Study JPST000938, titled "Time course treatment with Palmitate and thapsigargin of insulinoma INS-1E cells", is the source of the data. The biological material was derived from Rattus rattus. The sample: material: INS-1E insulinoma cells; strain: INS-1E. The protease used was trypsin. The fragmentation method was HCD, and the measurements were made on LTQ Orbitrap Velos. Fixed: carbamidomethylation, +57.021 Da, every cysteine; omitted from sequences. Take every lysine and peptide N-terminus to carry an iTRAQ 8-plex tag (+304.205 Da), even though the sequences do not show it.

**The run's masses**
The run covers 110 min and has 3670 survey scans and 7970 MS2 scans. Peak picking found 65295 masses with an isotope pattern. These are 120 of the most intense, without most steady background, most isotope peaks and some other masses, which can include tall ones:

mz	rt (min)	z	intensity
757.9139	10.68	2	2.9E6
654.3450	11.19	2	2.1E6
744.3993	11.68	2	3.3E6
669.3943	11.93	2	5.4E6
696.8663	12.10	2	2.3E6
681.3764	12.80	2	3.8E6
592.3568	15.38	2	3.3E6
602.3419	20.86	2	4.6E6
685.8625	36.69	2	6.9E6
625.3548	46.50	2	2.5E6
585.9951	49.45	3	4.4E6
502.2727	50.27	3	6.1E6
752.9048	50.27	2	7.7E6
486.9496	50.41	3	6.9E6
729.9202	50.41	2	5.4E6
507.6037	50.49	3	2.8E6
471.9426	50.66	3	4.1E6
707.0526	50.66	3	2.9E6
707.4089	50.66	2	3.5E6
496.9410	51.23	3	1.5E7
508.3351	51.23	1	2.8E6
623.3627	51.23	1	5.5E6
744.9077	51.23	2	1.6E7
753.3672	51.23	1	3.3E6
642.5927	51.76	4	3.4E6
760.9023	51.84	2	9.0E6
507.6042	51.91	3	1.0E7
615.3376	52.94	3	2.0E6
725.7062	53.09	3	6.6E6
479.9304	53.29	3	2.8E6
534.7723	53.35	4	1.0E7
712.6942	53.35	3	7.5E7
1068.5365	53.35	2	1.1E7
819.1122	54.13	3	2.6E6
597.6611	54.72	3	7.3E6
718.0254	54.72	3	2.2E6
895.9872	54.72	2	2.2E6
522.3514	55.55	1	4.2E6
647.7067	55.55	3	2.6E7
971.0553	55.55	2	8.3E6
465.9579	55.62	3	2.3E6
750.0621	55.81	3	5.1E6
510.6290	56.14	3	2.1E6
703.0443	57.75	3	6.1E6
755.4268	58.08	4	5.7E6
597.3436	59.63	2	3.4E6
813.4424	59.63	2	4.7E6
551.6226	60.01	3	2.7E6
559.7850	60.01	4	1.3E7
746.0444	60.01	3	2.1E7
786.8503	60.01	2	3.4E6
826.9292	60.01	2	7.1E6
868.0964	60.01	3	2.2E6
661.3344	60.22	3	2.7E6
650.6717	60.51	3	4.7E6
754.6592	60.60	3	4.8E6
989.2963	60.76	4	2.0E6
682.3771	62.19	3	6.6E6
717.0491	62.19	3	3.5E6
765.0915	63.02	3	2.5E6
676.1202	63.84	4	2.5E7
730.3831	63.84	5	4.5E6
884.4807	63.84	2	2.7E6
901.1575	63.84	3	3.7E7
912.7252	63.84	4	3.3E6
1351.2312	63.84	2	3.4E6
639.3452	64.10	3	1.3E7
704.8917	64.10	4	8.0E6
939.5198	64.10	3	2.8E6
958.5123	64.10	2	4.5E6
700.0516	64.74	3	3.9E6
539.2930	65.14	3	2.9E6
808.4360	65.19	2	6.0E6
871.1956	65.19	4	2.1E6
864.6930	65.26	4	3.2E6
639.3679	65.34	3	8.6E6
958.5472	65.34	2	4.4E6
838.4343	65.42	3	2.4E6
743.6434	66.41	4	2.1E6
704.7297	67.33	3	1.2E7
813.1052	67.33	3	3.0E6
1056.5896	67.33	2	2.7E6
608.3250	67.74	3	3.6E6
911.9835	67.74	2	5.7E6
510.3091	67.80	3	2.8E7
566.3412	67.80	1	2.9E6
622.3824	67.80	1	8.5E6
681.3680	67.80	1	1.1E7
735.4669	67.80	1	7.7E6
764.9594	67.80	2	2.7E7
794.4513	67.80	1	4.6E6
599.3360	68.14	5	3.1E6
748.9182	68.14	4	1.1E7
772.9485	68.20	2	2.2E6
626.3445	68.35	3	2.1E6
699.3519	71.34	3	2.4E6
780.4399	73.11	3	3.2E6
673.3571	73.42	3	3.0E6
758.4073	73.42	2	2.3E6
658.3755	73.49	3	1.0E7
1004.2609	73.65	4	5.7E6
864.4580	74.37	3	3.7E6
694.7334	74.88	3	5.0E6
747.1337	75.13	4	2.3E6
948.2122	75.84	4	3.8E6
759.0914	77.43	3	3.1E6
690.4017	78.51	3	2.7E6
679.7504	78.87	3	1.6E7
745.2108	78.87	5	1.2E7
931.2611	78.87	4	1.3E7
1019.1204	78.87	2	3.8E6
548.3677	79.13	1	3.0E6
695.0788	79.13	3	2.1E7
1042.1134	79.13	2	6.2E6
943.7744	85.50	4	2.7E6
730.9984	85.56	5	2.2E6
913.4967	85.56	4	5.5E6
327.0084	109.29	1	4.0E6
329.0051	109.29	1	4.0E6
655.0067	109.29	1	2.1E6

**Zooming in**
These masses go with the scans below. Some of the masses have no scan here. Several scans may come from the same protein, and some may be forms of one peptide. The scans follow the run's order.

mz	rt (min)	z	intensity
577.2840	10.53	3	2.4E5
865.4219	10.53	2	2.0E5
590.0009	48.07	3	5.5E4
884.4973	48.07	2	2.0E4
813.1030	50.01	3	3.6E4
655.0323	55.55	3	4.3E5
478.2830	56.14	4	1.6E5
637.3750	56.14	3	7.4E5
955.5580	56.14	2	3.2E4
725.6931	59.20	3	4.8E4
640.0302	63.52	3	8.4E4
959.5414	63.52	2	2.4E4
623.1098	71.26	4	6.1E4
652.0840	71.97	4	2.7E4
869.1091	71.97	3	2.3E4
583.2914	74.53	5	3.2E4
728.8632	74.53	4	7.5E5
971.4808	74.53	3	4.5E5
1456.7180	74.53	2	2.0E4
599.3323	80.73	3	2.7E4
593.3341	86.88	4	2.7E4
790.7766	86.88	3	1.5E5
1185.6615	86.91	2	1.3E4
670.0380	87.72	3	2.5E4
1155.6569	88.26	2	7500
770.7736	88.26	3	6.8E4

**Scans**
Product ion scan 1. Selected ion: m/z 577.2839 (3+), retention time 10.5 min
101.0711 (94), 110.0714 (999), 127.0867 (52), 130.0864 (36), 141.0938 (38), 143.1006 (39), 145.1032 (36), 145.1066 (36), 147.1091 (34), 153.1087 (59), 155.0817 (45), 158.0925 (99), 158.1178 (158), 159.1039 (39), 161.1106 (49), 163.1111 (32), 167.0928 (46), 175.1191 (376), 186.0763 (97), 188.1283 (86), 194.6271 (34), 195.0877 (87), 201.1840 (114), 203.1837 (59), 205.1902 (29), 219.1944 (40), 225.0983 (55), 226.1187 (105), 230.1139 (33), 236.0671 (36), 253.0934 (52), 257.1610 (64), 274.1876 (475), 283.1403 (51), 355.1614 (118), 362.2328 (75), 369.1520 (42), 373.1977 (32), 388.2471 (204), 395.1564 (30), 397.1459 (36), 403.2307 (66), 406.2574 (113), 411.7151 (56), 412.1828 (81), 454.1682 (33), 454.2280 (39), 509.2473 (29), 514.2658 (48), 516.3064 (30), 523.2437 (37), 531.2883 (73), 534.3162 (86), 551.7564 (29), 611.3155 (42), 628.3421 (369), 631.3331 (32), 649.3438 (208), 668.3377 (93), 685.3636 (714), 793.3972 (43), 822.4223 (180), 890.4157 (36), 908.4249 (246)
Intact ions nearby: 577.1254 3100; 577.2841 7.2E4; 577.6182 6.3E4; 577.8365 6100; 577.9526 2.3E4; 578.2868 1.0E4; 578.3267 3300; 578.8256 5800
Leading candidate: TQDSGDHGPQEVR (prob. 99%)
Protein: Ladinin 1 (Lad1, G3V779, Rattus norvegicus)
Fragment annotation:
imm. Q: 101.0711
imm. H: 110.0714
internal GP-CO: 127.0867
internal GP: 155.0817
y(1)-NH3: 158.0925
internal HG-CO: 167.0928
y(1): 175.1191
internal HG: 195.0877
internal DH-CO: 225.0983
internal PQ: 226.1187
internal DH: 253.0934
y(2)-NH3: 257.1610
y(2): 274.1876
internal GPQ: 283.1403
internal PQE: 355.1614
internal SGDH: 397.1459
y(3): 403.2307
b(1): 406.2574
y(7)++: 411.7151
internal GPQE: 412.1828
internal PQEV: 454.2280
y(4)-NH3: 514.2658
b(2)-H2O: 516.3064
b(7)++: 523.2437
y(4): 531.2883
b(2): 534.3162
b(8)++: 551.7564
y(5)-NH3: 611.3155
y(5): 628.3421
b(3)-H2O: 631.3331
b(3): 649.3438
y(6)-NH3: 668.3377
y(6): 685.3636
b(5): 793.3972
y(7): 822.4223
b(6)-H2O: 890.4157
b(6): 908.4249

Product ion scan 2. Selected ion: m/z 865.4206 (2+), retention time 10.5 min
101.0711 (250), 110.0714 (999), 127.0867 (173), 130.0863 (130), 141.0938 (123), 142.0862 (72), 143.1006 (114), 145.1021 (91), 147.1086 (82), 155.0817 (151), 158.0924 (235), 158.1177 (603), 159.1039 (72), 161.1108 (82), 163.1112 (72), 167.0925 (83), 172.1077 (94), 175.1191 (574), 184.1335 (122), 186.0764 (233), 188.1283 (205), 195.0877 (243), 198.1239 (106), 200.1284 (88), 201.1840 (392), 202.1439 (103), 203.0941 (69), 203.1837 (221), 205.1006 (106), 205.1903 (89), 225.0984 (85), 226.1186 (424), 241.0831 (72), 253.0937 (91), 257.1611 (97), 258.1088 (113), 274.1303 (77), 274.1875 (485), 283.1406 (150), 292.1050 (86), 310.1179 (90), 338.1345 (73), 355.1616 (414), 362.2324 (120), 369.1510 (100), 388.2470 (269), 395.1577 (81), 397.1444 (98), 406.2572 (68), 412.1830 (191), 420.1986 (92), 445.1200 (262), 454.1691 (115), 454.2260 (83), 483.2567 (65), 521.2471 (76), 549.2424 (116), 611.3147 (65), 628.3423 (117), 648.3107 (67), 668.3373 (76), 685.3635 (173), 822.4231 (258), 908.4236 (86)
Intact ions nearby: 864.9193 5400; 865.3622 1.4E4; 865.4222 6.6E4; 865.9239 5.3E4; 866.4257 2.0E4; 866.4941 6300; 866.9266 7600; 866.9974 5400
Same neutral mass as scan 1, at another charge and at about the same time. The peaks in common include that scan's b(1), b(6), y(1), y(2), y(5), y(6) and y(7).
Leading candidate: TQDSGDHGPQEVR (prob. 99%)
Protein: Ladinin 1 (Lad1, G3V779, Rattus norvegicus)
Fragment annotation:
imm. Q: 101.0711
imm. H: 110.0714
y(1)-NH3: 158.0924
y(1): 175.1191
y(2)-NH3: 257.1611
y(2): 274.1875
internal GPQ: 283.1406
internal GDH: 310.1179
internal PQE: 355.1616
internal SGDH: 397.1444
b(1): 406.2572
internal GPQE: 412.1830
internal HGPQ: 420.1986
internal PQEV: 454.2260
y(5)-NH3: 611.3147
y(5): 628.3423
y(6)-NH3: 668.3373
y(6): 685.3635
y(7): 822.4231
b(6): 908.4236

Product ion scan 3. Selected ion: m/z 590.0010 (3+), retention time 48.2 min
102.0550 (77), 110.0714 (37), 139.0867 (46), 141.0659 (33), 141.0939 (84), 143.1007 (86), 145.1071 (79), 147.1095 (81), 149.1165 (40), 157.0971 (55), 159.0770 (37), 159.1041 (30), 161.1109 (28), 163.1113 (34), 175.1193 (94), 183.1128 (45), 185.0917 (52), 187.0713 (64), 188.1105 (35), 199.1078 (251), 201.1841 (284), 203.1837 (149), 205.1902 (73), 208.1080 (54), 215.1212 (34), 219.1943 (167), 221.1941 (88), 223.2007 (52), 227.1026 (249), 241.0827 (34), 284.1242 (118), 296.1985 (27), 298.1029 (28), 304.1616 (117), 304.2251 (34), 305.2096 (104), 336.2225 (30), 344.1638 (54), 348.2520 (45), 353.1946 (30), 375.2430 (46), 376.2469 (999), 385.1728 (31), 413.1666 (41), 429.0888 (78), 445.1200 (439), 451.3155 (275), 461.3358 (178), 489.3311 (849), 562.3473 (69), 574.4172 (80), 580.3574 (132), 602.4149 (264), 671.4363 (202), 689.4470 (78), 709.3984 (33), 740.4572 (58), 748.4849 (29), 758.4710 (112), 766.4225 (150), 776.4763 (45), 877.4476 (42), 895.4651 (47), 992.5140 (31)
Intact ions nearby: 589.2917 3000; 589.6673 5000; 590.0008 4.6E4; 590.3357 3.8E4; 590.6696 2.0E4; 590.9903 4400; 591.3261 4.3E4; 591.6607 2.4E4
Leading candidate: ALLSSPEGEEK (prob. 99%)
Protein: RCR-type E3 ubiquitin transferase (Mycbp2, A0A8I6A2N3, Rattus norvegicus)
Fragment annotation:
imm. E: 102.0550
internal SP-CO: 157.0971
internal EG-CO: 159.0770
internal SP: 185.0917
internal EG: 187.0713
internal PE-CO: 199.1078
internal PE: 227.1026
internal PEG: 284.1242
intact tag: 305.2096
a(1): 348.2520
b(1): 376.2469
internal PEGE: 413.1666
y(1): 451.3155
a(2): 461.3358
b(2): 489.3311
y(2)-H2O: 562.3473
a(3): 574.4172
y(2): 580.3574
b(3): 602.4149
b(4)-H2O: 671.4363
b(4): 689.4470
y(3): 709.3984
a(5): 748.4849
b(5)-H2O: 758.4710
y(4): 766.4225
b(5): 776.4763
y(5)-H2O: 877.4476
y(5): 895.4651
y(6): 992.5140

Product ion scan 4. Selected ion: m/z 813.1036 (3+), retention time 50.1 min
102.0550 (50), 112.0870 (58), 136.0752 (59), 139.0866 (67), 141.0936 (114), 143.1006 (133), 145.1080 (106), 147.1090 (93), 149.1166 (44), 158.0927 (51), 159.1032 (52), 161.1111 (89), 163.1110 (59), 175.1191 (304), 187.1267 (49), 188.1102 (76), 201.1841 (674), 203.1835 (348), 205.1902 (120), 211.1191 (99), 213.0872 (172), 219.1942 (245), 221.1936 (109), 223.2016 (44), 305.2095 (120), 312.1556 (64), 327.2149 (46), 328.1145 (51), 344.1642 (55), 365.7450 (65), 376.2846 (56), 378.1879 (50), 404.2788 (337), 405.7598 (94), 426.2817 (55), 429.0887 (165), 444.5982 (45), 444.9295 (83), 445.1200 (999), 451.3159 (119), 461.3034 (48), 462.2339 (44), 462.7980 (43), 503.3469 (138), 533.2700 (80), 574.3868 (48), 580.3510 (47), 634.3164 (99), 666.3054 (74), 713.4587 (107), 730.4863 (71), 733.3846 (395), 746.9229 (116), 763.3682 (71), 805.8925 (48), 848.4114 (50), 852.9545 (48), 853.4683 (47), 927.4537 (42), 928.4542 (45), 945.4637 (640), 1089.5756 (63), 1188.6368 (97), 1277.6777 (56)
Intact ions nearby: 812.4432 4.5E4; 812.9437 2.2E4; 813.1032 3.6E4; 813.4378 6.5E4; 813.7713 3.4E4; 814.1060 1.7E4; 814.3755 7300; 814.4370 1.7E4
Leading candidate: VVARPPPVGAEDPDVTASAER (prob. 99%)
Protein: Induced myeloid leukemia cell differentiation protein Mcl-1 homolog (Mcl1, Q9Z1P3, Rattus norvegicus)
Fragment annotation:
imm. E: 102.0550
imm. R-NH3: 112.0870
y(1)-NH3: 158.0927
y(1): 175.1191
intact tag: 305.2095
internal PDV: 312.1556
internal VAR: 327.2149
internal DPD: 328.1145
b(4)++: 365.7450
a(1): 376.2846
b(1): 404.2788
b(5)-NH3++: 405.7598
y(4): 462.2339
b(6)++: 462.7980
b(2): 503.3469
y(5): 533.2700
b(3): 574.3868
y(6): 634.3164
b(4)-NH3: 713.4587
b(4): 730.4863
y(7): 733.3846
b(12)++: 746.9229
y(16)++: 805.8925
y(8): 848.4114
b(14)++: 852.9545
b(14)++ M+1: 853.4683
y(9)-H2O: 927.4537
y(9)-NH3: 928.4542
y(9): 945.4637

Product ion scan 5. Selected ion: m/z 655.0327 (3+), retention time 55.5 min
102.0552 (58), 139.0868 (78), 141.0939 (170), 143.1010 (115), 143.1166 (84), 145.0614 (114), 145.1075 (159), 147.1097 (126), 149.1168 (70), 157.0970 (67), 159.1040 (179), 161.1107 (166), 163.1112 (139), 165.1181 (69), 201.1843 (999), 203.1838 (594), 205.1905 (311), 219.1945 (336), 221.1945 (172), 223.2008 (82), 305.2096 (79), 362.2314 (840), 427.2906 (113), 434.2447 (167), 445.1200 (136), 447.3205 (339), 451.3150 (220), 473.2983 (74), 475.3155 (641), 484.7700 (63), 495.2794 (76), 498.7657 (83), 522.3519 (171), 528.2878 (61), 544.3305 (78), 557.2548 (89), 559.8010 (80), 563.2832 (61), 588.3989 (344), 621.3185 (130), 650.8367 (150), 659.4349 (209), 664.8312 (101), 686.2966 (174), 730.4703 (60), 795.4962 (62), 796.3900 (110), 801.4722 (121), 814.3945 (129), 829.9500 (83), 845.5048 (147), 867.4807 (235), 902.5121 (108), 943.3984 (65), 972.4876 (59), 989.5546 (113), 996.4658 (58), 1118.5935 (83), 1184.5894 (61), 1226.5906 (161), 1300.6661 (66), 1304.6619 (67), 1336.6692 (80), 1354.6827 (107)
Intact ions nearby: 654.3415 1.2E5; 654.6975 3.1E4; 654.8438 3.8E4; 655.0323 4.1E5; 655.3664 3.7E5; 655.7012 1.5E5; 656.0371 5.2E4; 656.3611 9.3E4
Leading candidate: not identified

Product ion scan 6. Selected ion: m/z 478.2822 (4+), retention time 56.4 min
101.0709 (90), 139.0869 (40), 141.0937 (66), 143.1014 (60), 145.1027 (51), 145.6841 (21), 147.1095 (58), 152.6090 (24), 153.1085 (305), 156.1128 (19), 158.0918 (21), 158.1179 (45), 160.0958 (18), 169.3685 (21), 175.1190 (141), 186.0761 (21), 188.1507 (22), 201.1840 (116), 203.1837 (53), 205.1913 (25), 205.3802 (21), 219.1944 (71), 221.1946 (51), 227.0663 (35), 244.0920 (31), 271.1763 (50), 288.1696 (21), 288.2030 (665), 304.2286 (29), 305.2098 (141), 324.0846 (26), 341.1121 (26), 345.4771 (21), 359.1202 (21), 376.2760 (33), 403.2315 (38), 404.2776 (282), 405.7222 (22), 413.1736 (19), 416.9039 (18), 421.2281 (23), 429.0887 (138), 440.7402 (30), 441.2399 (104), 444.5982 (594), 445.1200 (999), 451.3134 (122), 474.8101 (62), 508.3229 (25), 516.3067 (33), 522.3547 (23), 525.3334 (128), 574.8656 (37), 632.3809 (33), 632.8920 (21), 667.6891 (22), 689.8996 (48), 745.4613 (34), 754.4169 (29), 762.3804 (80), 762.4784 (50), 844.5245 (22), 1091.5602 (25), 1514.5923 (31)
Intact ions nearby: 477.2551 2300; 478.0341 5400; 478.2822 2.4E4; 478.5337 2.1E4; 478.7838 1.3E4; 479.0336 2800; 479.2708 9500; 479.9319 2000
Leading candidate: VQDDVTKLDLR (prob. 99%)
Protein: CCA tRNA nucleotidyltransferase 1, mitochondrial (Trnt1, Q4VBH2, Rattus norvegicus)
Fragment annotation:
imm. Q: 101.0709
y(1)-NH3: 158.0918
y(1): 175.1190
y(2)-NH3: 271.1763
y(2): 288.2030
intact tag: 305.2098
internal QDD: 359.1202
y(3): 403.2315
b(1): 404.2776
y(5)++: 474.8101
y(4): 516.3067
y(6)++: 525.3334
y(7)++: 574.8656
y(8)++: 632.3809
y(8)++ M+1: 632.8920
y(9)++: 689.8996
b(4): 762.3804

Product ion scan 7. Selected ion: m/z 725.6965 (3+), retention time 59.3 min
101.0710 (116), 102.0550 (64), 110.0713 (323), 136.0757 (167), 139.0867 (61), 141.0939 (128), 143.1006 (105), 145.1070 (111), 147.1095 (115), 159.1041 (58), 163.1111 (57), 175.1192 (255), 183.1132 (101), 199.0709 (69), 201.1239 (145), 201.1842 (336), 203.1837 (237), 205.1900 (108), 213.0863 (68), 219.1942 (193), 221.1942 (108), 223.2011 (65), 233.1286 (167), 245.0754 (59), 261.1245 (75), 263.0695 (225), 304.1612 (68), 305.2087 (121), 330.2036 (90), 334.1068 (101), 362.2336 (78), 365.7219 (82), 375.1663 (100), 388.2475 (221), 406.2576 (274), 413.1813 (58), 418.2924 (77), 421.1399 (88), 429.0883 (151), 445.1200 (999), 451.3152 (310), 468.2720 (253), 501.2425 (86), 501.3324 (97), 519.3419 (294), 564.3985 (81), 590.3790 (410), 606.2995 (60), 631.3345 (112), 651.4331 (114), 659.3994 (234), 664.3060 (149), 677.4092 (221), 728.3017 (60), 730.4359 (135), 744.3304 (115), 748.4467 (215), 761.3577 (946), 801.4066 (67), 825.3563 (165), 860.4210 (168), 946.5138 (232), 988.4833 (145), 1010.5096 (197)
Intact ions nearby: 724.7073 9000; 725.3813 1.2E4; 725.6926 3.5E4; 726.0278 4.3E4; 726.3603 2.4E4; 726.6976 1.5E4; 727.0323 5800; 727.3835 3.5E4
Leading candidate: TLASAM(+15.99)DIQVPYNM(+15.99)ER (prob. 99%)
Protein: Threonine synthase-like 2 (Thnsl2, Q5M7T9, Rattus norvegicus)
Fragment annotation:
imm. Q: 101.0710
imm. E: 102.0550
imm. Y: 136.0757
y(1): 175.1192
y(2): 304.1612
intact tag: 305.2087
internal AM(+15.99)D: 334.1068
internal PYN: 375.1663
b(1): 406.2576
y(6)++: 413.1813
internal SAM(+15.99)D: 421.1399
y(4)-CH4SO: 501.2425
b(2)-H2O: 501.3324
b(2): 519.3419
b(3): 590.3790
b(4)-H2O: 659.3994
y(5)-CH4SO: 664.3060
b(4): 677.4092
y(5): 728.3017
b(5)-H2O: 730.4359
b(5): 748.4467
y(6)-CH4SO: 761.3577
y(6): 825.3563
y(7)-CH4SO: 860.4210
b(7)-CH4SO: 946.5138
y(8)-CH4SO: 988.4833
b(7): 1010.5096

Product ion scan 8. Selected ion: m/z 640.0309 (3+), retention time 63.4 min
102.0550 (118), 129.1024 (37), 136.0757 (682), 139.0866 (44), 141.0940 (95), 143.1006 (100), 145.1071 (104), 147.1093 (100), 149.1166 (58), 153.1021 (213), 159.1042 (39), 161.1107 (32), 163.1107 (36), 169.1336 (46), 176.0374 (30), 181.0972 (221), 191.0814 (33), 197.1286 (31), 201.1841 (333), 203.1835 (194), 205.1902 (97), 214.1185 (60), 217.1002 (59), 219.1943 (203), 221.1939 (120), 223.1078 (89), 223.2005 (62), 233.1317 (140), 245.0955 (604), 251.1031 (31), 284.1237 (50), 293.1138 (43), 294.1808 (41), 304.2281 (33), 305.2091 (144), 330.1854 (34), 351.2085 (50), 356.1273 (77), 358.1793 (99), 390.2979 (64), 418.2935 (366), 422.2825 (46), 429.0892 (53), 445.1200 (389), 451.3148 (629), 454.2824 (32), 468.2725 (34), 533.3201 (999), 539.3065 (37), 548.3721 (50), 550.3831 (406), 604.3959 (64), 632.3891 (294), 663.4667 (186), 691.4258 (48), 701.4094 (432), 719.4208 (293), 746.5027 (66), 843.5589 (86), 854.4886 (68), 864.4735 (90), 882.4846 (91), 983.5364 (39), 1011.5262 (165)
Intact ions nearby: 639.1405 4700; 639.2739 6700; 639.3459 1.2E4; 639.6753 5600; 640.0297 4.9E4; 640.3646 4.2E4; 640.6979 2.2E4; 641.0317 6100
Leading candidate: LDVSYEPM(+15.99)IVK (prob. 99%)
Protein: RCR-type E3 ubiquitin transferase (Mycbp2, A0A8I6A2N3, Rattus norvegicus)
Fragment annotation:
imm. E: 102.0550
imm. Y: 136.0757
internal PM(+15.99)-CO: 217.1002
internal SY-CO: 223.1078
internal PM(+15.99): 245.0955
internal SY: 251.1031
internal YE: 293.1138
intact tag: 305.2091
internal PM(+15.99)I: 358.1793
a(1): 390.2979
b(1): 418.2935
y(5)-CH4SO++: 422.2825
y(1): 451.3148
y(5)++: 454.2824
b(2): 533.3201
y(2): 550.3831
a(3): 604.3959
b(3): 632.3891
y(3): 663.4667
a(4): 691.4258
b(4)-H2O: 701.4094
b(4): 719.4208
y(4)-CH4SO: 746.5027
y(5)-CH4SO: 843.5589
a(5): 854.4886
b(5)-H2O: 864.4735
b(5): 882.4846
a(6): 983.5364
b(6): 1011.5262

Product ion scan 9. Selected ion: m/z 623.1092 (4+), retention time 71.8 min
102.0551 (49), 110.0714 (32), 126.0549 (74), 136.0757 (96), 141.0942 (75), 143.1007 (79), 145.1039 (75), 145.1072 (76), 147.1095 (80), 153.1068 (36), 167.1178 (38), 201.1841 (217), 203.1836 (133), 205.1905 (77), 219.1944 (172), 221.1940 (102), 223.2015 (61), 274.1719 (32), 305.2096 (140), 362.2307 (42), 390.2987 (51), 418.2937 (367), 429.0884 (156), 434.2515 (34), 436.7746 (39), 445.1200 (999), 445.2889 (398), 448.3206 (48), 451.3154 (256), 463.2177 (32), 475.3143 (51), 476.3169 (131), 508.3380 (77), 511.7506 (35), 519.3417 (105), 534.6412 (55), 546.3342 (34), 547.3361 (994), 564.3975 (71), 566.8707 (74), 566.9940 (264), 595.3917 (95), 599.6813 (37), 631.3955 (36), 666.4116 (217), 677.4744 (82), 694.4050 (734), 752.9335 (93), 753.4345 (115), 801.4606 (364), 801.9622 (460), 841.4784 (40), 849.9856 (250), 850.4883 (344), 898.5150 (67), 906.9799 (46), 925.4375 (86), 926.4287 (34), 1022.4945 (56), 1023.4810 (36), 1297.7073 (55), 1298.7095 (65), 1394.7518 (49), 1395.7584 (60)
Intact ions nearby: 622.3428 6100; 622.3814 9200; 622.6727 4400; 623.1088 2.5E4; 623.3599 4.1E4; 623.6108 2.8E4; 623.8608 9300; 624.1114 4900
Leading candidate: IEFPPPNEEARLDILK (prob. 99%)
Protein: 26S proteasome regulatory subunit 8 (Psmc5, P62198, Rattus norvegicus)
Fragment annotation:
imm. E: 102.0551
intact tag: 305.2096
a(1): 390.2987
b(1): 418.2937
y(1): 451.3154
a(2): 519.3417
y(11)+++: 534.6412
b(2): 547.3361
y(2): 564.3975
y(7)++: 566.8707
y(12)+++: 566.9940
y(8)++: 631.3955
a(3): 666.4116
y(3): 677.4744
b(3): 694.4050
y(10)++: 752.9335
y(10)++ M+1: 753.4345
y(11)++: 801.4606
y(11)++ M+1: 801.9622
y(12)-NH3++: 841.4784
y(12)++: 849.9856
y(12)++ M+1: 850.4883
y(13)++: 898.5150
b(13)++: 906.9799

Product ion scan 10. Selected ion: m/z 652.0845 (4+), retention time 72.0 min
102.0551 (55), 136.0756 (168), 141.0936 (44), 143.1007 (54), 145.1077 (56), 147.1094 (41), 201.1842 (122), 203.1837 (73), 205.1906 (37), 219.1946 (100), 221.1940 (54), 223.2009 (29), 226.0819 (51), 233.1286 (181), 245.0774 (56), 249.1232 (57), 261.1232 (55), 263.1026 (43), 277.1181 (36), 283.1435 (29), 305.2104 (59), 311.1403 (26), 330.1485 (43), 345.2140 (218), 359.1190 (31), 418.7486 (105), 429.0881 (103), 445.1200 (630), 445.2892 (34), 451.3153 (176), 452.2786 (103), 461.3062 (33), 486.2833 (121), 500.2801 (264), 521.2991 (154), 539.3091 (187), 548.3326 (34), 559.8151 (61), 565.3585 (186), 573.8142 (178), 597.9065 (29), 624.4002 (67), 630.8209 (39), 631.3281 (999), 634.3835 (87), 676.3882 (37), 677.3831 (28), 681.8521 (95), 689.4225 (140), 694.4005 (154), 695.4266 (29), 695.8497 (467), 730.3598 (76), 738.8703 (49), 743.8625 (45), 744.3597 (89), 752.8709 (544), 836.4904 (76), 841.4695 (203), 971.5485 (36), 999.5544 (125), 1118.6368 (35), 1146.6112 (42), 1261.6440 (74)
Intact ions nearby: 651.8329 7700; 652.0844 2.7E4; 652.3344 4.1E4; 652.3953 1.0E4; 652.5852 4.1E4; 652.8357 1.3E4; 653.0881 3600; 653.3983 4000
Leading candidate: RIDFYFDENPYFENK (prob. 99%)
Protein: Protein SET (Set, Q63945, Rattus norvegicus)
Fragment annotation:
imm. E: 102.0551
imm. Y: 136.0756
internal PY-CO: 233.1286
internal DE: 245.0774
internal FE-CO: 249.1232
internal PY: 261.1232
internal DF: 263.1026
internal FE: 277.1181
internal FY-CO: 283.1435
intact tag: 305.2104
internal FY: 311.1403
b(3)++: 345.2140
internal DEN: 359.1190
b(4)++: 418.7486
y(1): 451.3153
b(5)++: 500.2801
y(2)-NH3: 548.3326
y(2): 565.3585
b(6)++: 573.8142
b(7)++: 631.3281
y(3)-H2O: 676.3882
y(3)-H2O M+1: 677.3831
b(3): 689.4225
y(3): 694.4005
b(8)++: 695.8497
b(9)-H2O++: 743.8625
b(9)-NH3++: 744.3597
b(9)++: 752.8709
b(4): 836.4904
y(4): 841.4695
a(5): 971.5485
b(5): 999.5544
a(6): 1118.6368
b(6): 1146.6112
b(7): 1261.6440

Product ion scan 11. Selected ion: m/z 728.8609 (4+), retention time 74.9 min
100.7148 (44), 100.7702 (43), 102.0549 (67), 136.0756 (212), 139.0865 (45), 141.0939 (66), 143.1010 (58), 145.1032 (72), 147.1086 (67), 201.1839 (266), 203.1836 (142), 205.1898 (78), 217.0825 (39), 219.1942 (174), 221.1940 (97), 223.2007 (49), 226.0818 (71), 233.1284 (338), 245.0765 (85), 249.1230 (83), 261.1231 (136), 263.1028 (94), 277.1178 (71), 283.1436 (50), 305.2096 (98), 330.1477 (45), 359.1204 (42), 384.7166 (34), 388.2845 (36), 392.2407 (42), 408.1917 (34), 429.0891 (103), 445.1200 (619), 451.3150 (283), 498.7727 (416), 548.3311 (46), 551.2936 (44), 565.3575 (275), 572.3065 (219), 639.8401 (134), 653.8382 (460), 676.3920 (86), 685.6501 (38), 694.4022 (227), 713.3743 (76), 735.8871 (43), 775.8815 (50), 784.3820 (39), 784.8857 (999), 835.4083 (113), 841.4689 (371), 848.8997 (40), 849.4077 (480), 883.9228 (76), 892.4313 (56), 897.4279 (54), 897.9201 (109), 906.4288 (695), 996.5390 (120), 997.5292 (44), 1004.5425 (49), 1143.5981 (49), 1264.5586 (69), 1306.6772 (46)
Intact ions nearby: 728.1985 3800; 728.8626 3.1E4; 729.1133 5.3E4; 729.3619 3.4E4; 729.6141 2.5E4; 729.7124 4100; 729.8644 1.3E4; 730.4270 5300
Relative to scan 10, this peptide measures about 307.11 Da heavier. The peaks in common include scan 10's y(1), y(2), y(3) and y(4). Shifted by that mass, divided by the ion's charge: scan 10's b(3) to 996.5390 (b(6) here), b(3)++ to 498.7727 (b(6)++ here), b(4) to 1143.5981 (b(7) here), b(4)++ to 572.3065 (b(7)++ here), b(5) to 1306.6772 (b(8) here).
Leading candidate: SGYRIDFYFDENPYFENK (prob. 99%)
Protein: Protein SET (Set, Q63945, Rattus norvegicus)
Fragment annotation:
imm. E: 102.0549
imm. Y: 136.0756
internal DE-CO: 217.0825
internal PY-CO: 233.1284
internal DE: 245.0765
internal FE-CO: 249.1230
internal PY: 261.1231
internal DF: 263.1028
internal FE: 277.1178
intact tag: 305.2096
internal DEN: 359.1204
b(4)++: 384.7166
b(1): 392.2407
internal PYF: 408.1917
y(1): 451.3150
b(6)++: 498.7727
y(2)-NH3: 548.3311
y(6)++: 551.2936
y(2): 565.3575
b(7)++: 572.3065
b(8)++: 653.8382
y(3)-H2O: 676.3920
y(3): 694.4022
b(10)-H2O++: 775.8815
b(10)++: 784.8857
y(4): 841.4689
b(11)++: 849.4077
b(12)-H2O++: 897.4279
b(12)-NH3++: 897.9201
b(12)++: 906.4288
b(6): 996.5390
b(6) M+1: 997.5292
y(5): 1004.5425
b(7): 1143.5981
b(8): 1306.6772

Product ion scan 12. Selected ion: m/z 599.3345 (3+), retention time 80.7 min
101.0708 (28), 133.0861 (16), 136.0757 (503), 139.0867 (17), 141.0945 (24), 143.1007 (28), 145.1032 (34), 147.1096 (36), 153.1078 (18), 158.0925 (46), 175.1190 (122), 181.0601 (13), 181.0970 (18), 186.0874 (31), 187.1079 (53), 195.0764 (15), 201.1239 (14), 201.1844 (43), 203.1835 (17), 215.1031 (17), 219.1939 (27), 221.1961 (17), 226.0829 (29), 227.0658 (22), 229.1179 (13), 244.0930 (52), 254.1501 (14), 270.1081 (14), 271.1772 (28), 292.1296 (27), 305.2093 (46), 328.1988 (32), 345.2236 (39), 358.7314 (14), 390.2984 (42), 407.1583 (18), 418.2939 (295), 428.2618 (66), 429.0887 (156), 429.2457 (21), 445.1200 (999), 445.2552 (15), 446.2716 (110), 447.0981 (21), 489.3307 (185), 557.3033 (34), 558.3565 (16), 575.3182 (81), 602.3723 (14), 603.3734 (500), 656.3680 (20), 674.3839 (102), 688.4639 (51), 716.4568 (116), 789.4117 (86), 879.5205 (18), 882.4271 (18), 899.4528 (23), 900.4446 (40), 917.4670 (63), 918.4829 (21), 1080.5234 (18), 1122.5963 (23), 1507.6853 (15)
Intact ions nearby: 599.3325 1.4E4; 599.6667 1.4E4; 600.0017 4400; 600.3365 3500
Leading candidate: LANLYQDVETGLR (prob. 99%)
Protein: Kinetochore associated 1 (Kntc1, A0A8I6G9X6, Rattus norvegicus)
Fragment annotation:
imm. Q: 101.0708
imm. Y: 136.0757
y(1)-NH3: 158.0925
y(1): 175.1190
internal AN: 186.0874
internal DV-CO: 187.1079
internal VE-CO: 201.1239
internal DV: 215.1031
internal VE: 229.1179
internal QD: 244.0930
y(2)-NH3: 271.1772
internal YQ: 292.1296
intact tag: 305.2093
y(3)-NH3: 328.1988
y(3): 345.2236
a(1): 390.2984
internal YQD: 407.1583
b(1): 418.2939
y(4)-H2O: 428.2618
y(4)-NH3: 429.2457
y(4): 446.2716
b(2): 489.3307
y(5)-H2O: 557.3033
y(5): 575.3182
b(3): 603.3734
y(6)-H2O: 656.3680
y(6): 674.3839
a(4): 688.4639
b(4): 716.4568
y(7): 789.4117
b(5): 879.5205
y(8)-H2O: 899.4528
y(8)-NH3: 900.4446
y(8): 917.4670
y(8) M+1: 918.4829
y(9): 1080.5234
b(7): 1122.5963

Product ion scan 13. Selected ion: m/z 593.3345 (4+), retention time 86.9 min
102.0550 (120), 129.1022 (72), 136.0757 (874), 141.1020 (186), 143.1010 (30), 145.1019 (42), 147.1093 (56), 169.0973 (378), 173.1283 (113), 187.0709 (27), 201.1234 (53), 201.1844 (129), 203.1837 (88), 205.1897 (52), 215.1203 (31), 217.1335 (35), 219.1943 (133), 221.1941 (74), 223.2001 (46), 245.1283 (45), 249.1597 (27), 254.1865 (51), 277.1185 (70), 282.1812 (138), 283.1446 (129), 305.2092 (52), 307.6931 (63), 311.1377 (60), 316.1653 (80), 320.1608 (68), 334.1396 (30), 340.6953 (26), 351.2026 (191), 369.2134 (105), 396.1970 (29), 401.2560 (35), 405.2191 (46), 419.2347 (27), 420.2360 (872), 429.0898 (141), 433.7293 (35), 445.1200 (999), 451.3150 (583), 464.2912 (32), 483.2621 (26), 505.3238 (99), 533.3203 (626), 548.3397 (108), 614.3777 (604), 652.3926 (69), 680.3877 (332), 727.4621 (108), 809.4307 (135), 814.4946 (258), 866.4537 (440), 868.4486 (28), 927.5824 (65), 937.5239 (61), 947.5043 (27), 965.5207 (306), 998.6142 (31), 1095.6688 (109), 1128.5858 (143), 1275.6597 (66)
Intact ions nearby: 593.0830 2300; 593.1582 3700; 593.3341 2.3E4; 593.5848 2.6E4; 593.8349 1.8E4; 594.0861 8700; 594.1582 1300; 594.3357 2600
Leading candidate: DIFEGVYFPAISLYK (prob. 99%)
Protein: ASH2 like histone lysine methyltransferase complex subunit (Ash2l, A0A0G2JT90, Rattus norvegicus)
Fragment annotation:
imm. E: 102.0550
imm. Y: 136.0757
internal PA-CO: 141.1020
internal PA: 169.0973
internal IS-CO: 173.1283
internal EG: 187.0709
internal IS: 201.1234
internal FP-CO: 217.1335
internal FP: 245.1283
internal FE: 277.1185
internal PAI: 282.1812
internal YF-CO: 283.1446
intact tag: 305.2092
y(2)++: 307.6931
internal YF: 311.1377
internal FPA: 316.1653
internal GVY: 320.1608
internal FEG: 334.1396
internal PAIS: 369.2134
b(1): 420.2360
y(1): 451.3150
y(5)++: 464.2912
a(2): 505.3238
b(2): 533.3203
y(7)++: 548.3397
y(2): 614.3777
a(3): 652.3926
b(3): 680.3877
y(3): 727.4621
b(4): 809.4307
y(4): 814.4946
b(5): 866.4537
y(5): 927.5824
a(6): 937.5239
b(6)-H2O: 947.5043
b(6): 965.5207
y(6): 998.6142
y(7): 1095.6688
b(7): 1128.5858
b(8): 1275.6597

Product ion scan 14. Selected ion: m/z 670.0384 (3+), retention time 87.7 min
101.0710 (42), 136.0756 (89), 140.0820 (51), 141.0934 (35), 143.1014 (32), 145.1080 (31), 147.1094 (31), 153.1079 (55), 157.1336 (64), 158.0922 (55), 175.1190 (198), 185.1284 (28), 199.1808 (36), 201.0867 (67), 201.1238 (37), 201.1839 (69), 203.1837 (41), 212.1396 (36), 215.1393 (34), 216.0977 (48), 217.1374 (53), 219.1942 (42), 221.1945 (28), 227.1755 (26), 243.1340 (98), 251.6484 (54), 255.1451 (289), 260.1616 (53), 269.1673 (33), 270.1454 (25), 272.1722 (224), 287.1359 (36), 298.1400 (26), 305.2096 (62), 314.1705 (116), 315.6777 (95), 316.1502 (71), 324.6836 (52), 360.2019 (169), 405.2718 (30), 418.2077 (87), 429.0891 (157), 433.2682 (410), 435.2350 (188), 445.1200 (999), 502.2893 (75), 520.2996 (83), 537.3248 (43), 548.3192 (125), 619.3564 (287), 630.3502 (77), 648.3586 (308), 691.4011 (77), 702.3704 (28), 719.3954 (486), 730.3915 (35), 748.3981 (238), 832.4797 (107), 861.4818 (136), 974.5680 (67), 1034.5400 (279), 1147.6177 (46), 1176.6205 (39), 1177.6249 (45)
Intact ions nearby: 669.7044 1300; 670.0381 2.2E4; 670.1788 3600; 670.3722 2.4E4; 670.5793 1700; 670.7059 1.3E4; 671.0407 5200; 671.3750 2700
Leading candidate: QSQAISDLLEAIYPR (prob. 99%)
Protein: Zinc finger protein 800 (Zfp800, A0A0G2JY61, Rattus norvegicus)
Fragment annotation:
imm. Q: 101.0710
imm. Y: 136.0756
internal AI-CO: 157.1336
y(1)-NH3: 158.0922
y(1): 175.1190
internal AI: 185.1284
internal LL-CO: 199.1808
internal EA: 201.0867
internal IS: 201.1238
internal LE-CO: 215.1393
internal SQ: 216.0977
internal LL: 227.1755
internal LE: 243.1340
y(2)-NH3: 255.1451
y(2): 272.1722
internal SQA: 287.1359
internal ISD-H2O: 298.1400
intact tag: 305.2096
internal LEA: 314.1705
internal ISD: 316.1502
a(1): 405.2718
y(3)-NH3: 418.2077
b(1): 433.2682
y(3): 435.2350
b(2)-H2O: 502.2893
b(2): 520.2996
y(4): 548.3192
y(5): 619.3564
b(3)-H2O: 630.3502
b(3): 648.3586
a(4): 691.4011
b(4)-NH3: 702.3704
b(4): 719.3954
y(6)-H2O: 730.3915
y(6): 748.3981
b(5): 832.4797
y(7): 861.4818
y(8): 974.5680
b(7): 1034.5400
b(8): 1147.6177
y(10): 1176.6205
y(10) M+1: 1177.6249

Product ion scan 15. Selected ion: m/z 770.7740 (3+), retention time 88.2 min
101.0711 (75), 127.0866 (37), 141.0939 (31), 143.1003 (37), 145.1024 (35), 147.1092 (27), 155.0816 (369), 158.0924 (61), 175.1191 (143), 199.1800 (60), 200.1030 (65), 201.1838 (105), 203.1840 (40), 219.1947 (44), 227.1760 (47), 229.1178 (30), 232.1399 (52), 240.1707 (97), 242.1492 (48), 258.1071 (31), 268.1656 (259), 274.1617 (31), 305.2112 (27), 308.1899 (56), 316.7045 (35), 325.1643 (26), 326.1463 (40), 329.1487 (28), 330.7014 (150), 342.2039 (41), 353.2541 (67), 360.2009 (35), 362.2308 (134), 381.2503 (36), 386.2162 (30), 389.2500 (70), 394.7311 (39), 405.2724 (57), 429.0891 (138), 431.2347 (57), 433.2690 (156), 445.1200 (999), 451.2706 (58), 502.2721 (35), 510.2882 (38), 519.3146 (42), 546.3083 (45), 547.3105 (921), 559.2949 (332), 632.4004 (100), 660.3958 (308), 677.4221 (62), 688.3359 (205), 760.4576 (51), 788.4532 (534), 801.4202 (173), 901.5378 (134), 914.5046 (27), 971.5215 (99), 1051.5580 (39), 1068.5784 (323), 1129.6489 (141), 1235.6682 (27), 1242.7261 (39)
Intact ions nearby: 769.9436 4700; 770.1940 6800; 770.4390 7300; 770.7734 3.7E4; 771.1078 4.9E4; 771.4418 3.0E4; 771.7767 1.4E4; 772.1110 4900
Leading candidate: GANIQLLDLPGIIEGAAQGR (prob. 99%)
Protein: Developmentally-regulated GTP-binding protein 2 (Drg2, A6HF46, Rattus norvegicus)
Fragment annotation:
imm. Q: 101.0711
internal PG-CO: 127.0866
internal PG: 155.0816
y(1)-NH3: 158.0924
y(1): 175.1191
internal LL-CO: 199.1800
internal AQ: 200.1030
internal LL: 227.1760
internal LD: 229.1178
y(2): 232.1399
internal IQ: 242.1492
internal EGA: 258.1071
internal LPG: 268.1656
intact tag: 305.2112
internal EGAA: 329.1487
internal LLD: 342.2039
y(3): 360.2009
b(1): 362.2308
internal LPGI: 381.2503
a(2): 405.2724
y(4): 431.2347
b(2): 433.2690
y(5): 502.2721
internal PGIIE: 510.2882
a(3): 519.3146
b(3): 547.3105
y(6): 559.2949
a(4): 632.4004
b(4): 660.3958
y(7): 688.3359
a(5): 760.4576
b(5): 788.4532
y(8): 801.4202
b(6): 901.5378
y(9): 914.5046
y(10): 971.5215
y(11)-NH3: 1051.5580
y(11): 1068.5784
b(8): 1129.6489
b(9): 1242.7261

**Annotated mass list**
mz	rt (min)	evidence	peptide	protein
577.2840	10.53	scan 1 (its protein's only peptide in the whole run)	TQDSGDHGPQEVR	Lad1 (rests on one peptide)
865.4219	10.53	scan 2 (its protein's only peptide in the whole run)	TQDSGDHGPQEVR	Lad1 (rests on one peptide)
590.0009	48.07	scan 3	ALLSSPEGEEK	Mycbp2
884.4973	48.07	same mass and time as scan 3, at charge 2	ALLSSPEGEEK	Mycbp2
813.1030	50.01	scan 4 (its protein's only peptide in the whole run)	VVARPPPVGAEDPDVTASAER	Mcl1 (rests on one peptide)
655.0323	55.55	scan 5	unlabelled	-
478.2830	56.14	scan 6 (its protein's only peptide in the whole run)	VQDDVTKLDLR	Trnt1 (rests on one peptide)
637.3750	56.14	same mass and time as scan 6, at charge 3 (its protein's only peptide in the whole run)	VQDDVTKLDLR	Trnt1 (rests on one peptide)
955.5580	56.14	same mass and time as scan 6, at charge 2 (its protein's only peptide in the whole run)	VQDDVTKLDLR	Trnt1 (rests on one peptide)
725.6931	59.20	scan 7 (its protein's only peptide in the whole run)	TLASAM(+15.99)DIQVPYNM(+15.99)ER	Thnsl2 (rests on one peptide)
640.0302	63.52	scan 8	LDVSYEPM(+15.99)IVK	Mycbp2
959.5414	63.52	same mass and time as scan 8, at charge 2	LDVSYEPM(+15.99)IVK	Mycbp2
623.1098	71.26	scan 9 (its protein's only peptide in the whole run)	IEFPPPNEEARLDILK	Psmc5 (rests on one peptide)
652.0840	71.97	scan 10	RIDFYFDENPYFENK	Set
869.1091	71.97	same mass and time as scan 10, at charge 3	RIDFYFDENPYFENK	Set
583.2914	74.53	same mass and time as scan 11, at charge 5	SGYRIDFYFDENPYFENK	Set
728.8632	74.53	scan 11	SGYRIDFYFDENPYFENK	Set
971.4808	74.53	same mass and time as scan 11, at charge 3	SGYRIDFYFDENPYFENK	Set
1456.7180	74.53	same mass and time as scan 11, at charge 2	SGYRIDFYFDENPYFENK	Set
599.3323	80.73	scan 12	LANLYQDVETGLR	Kntc1
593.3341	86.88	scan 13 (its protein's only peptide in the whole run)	DIFEGVYFPAISLYK	Ash2l (rests on one peptide)
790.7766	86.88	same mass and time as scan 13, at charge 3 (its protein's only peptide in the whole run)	DIFEGVYFPAISLYK	Ash2l (rests on one peptide)
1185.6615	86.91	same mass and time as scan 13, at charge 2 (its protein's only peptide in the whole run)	DIFEGVYFPAISLYK	Ash2l (rests on one peptide)
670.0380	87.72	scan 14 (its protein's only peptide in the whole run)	QSQAISDLLEAIYPR	Zfp800 (rests on one peptide)
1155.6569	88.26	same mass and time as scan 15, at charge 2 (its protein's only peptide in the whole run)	GANIQLLDLPGIIEGAAQGR	Drg2 (rests on one peptide)
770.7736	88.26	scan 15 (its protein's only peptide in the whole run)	GANIQLLDLPGIIEGAAQGR	Drg2 (rests on one peptide)

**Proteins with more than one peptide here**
- Scans 3 and 8: 2 peptides of RCR-type E3 ubiquitin transferase (Mycbp2, A0A8I6A2N3, Rattus norvegicus). These scans cover residues 2470-2480 and 4118-4128 of its 4865 residues.
- Scans 10 and 11: 2 peptides of Protein SET (Set, Q63945, Rattus norvegicus). These scans cover residues 132-149 of its 289 residues.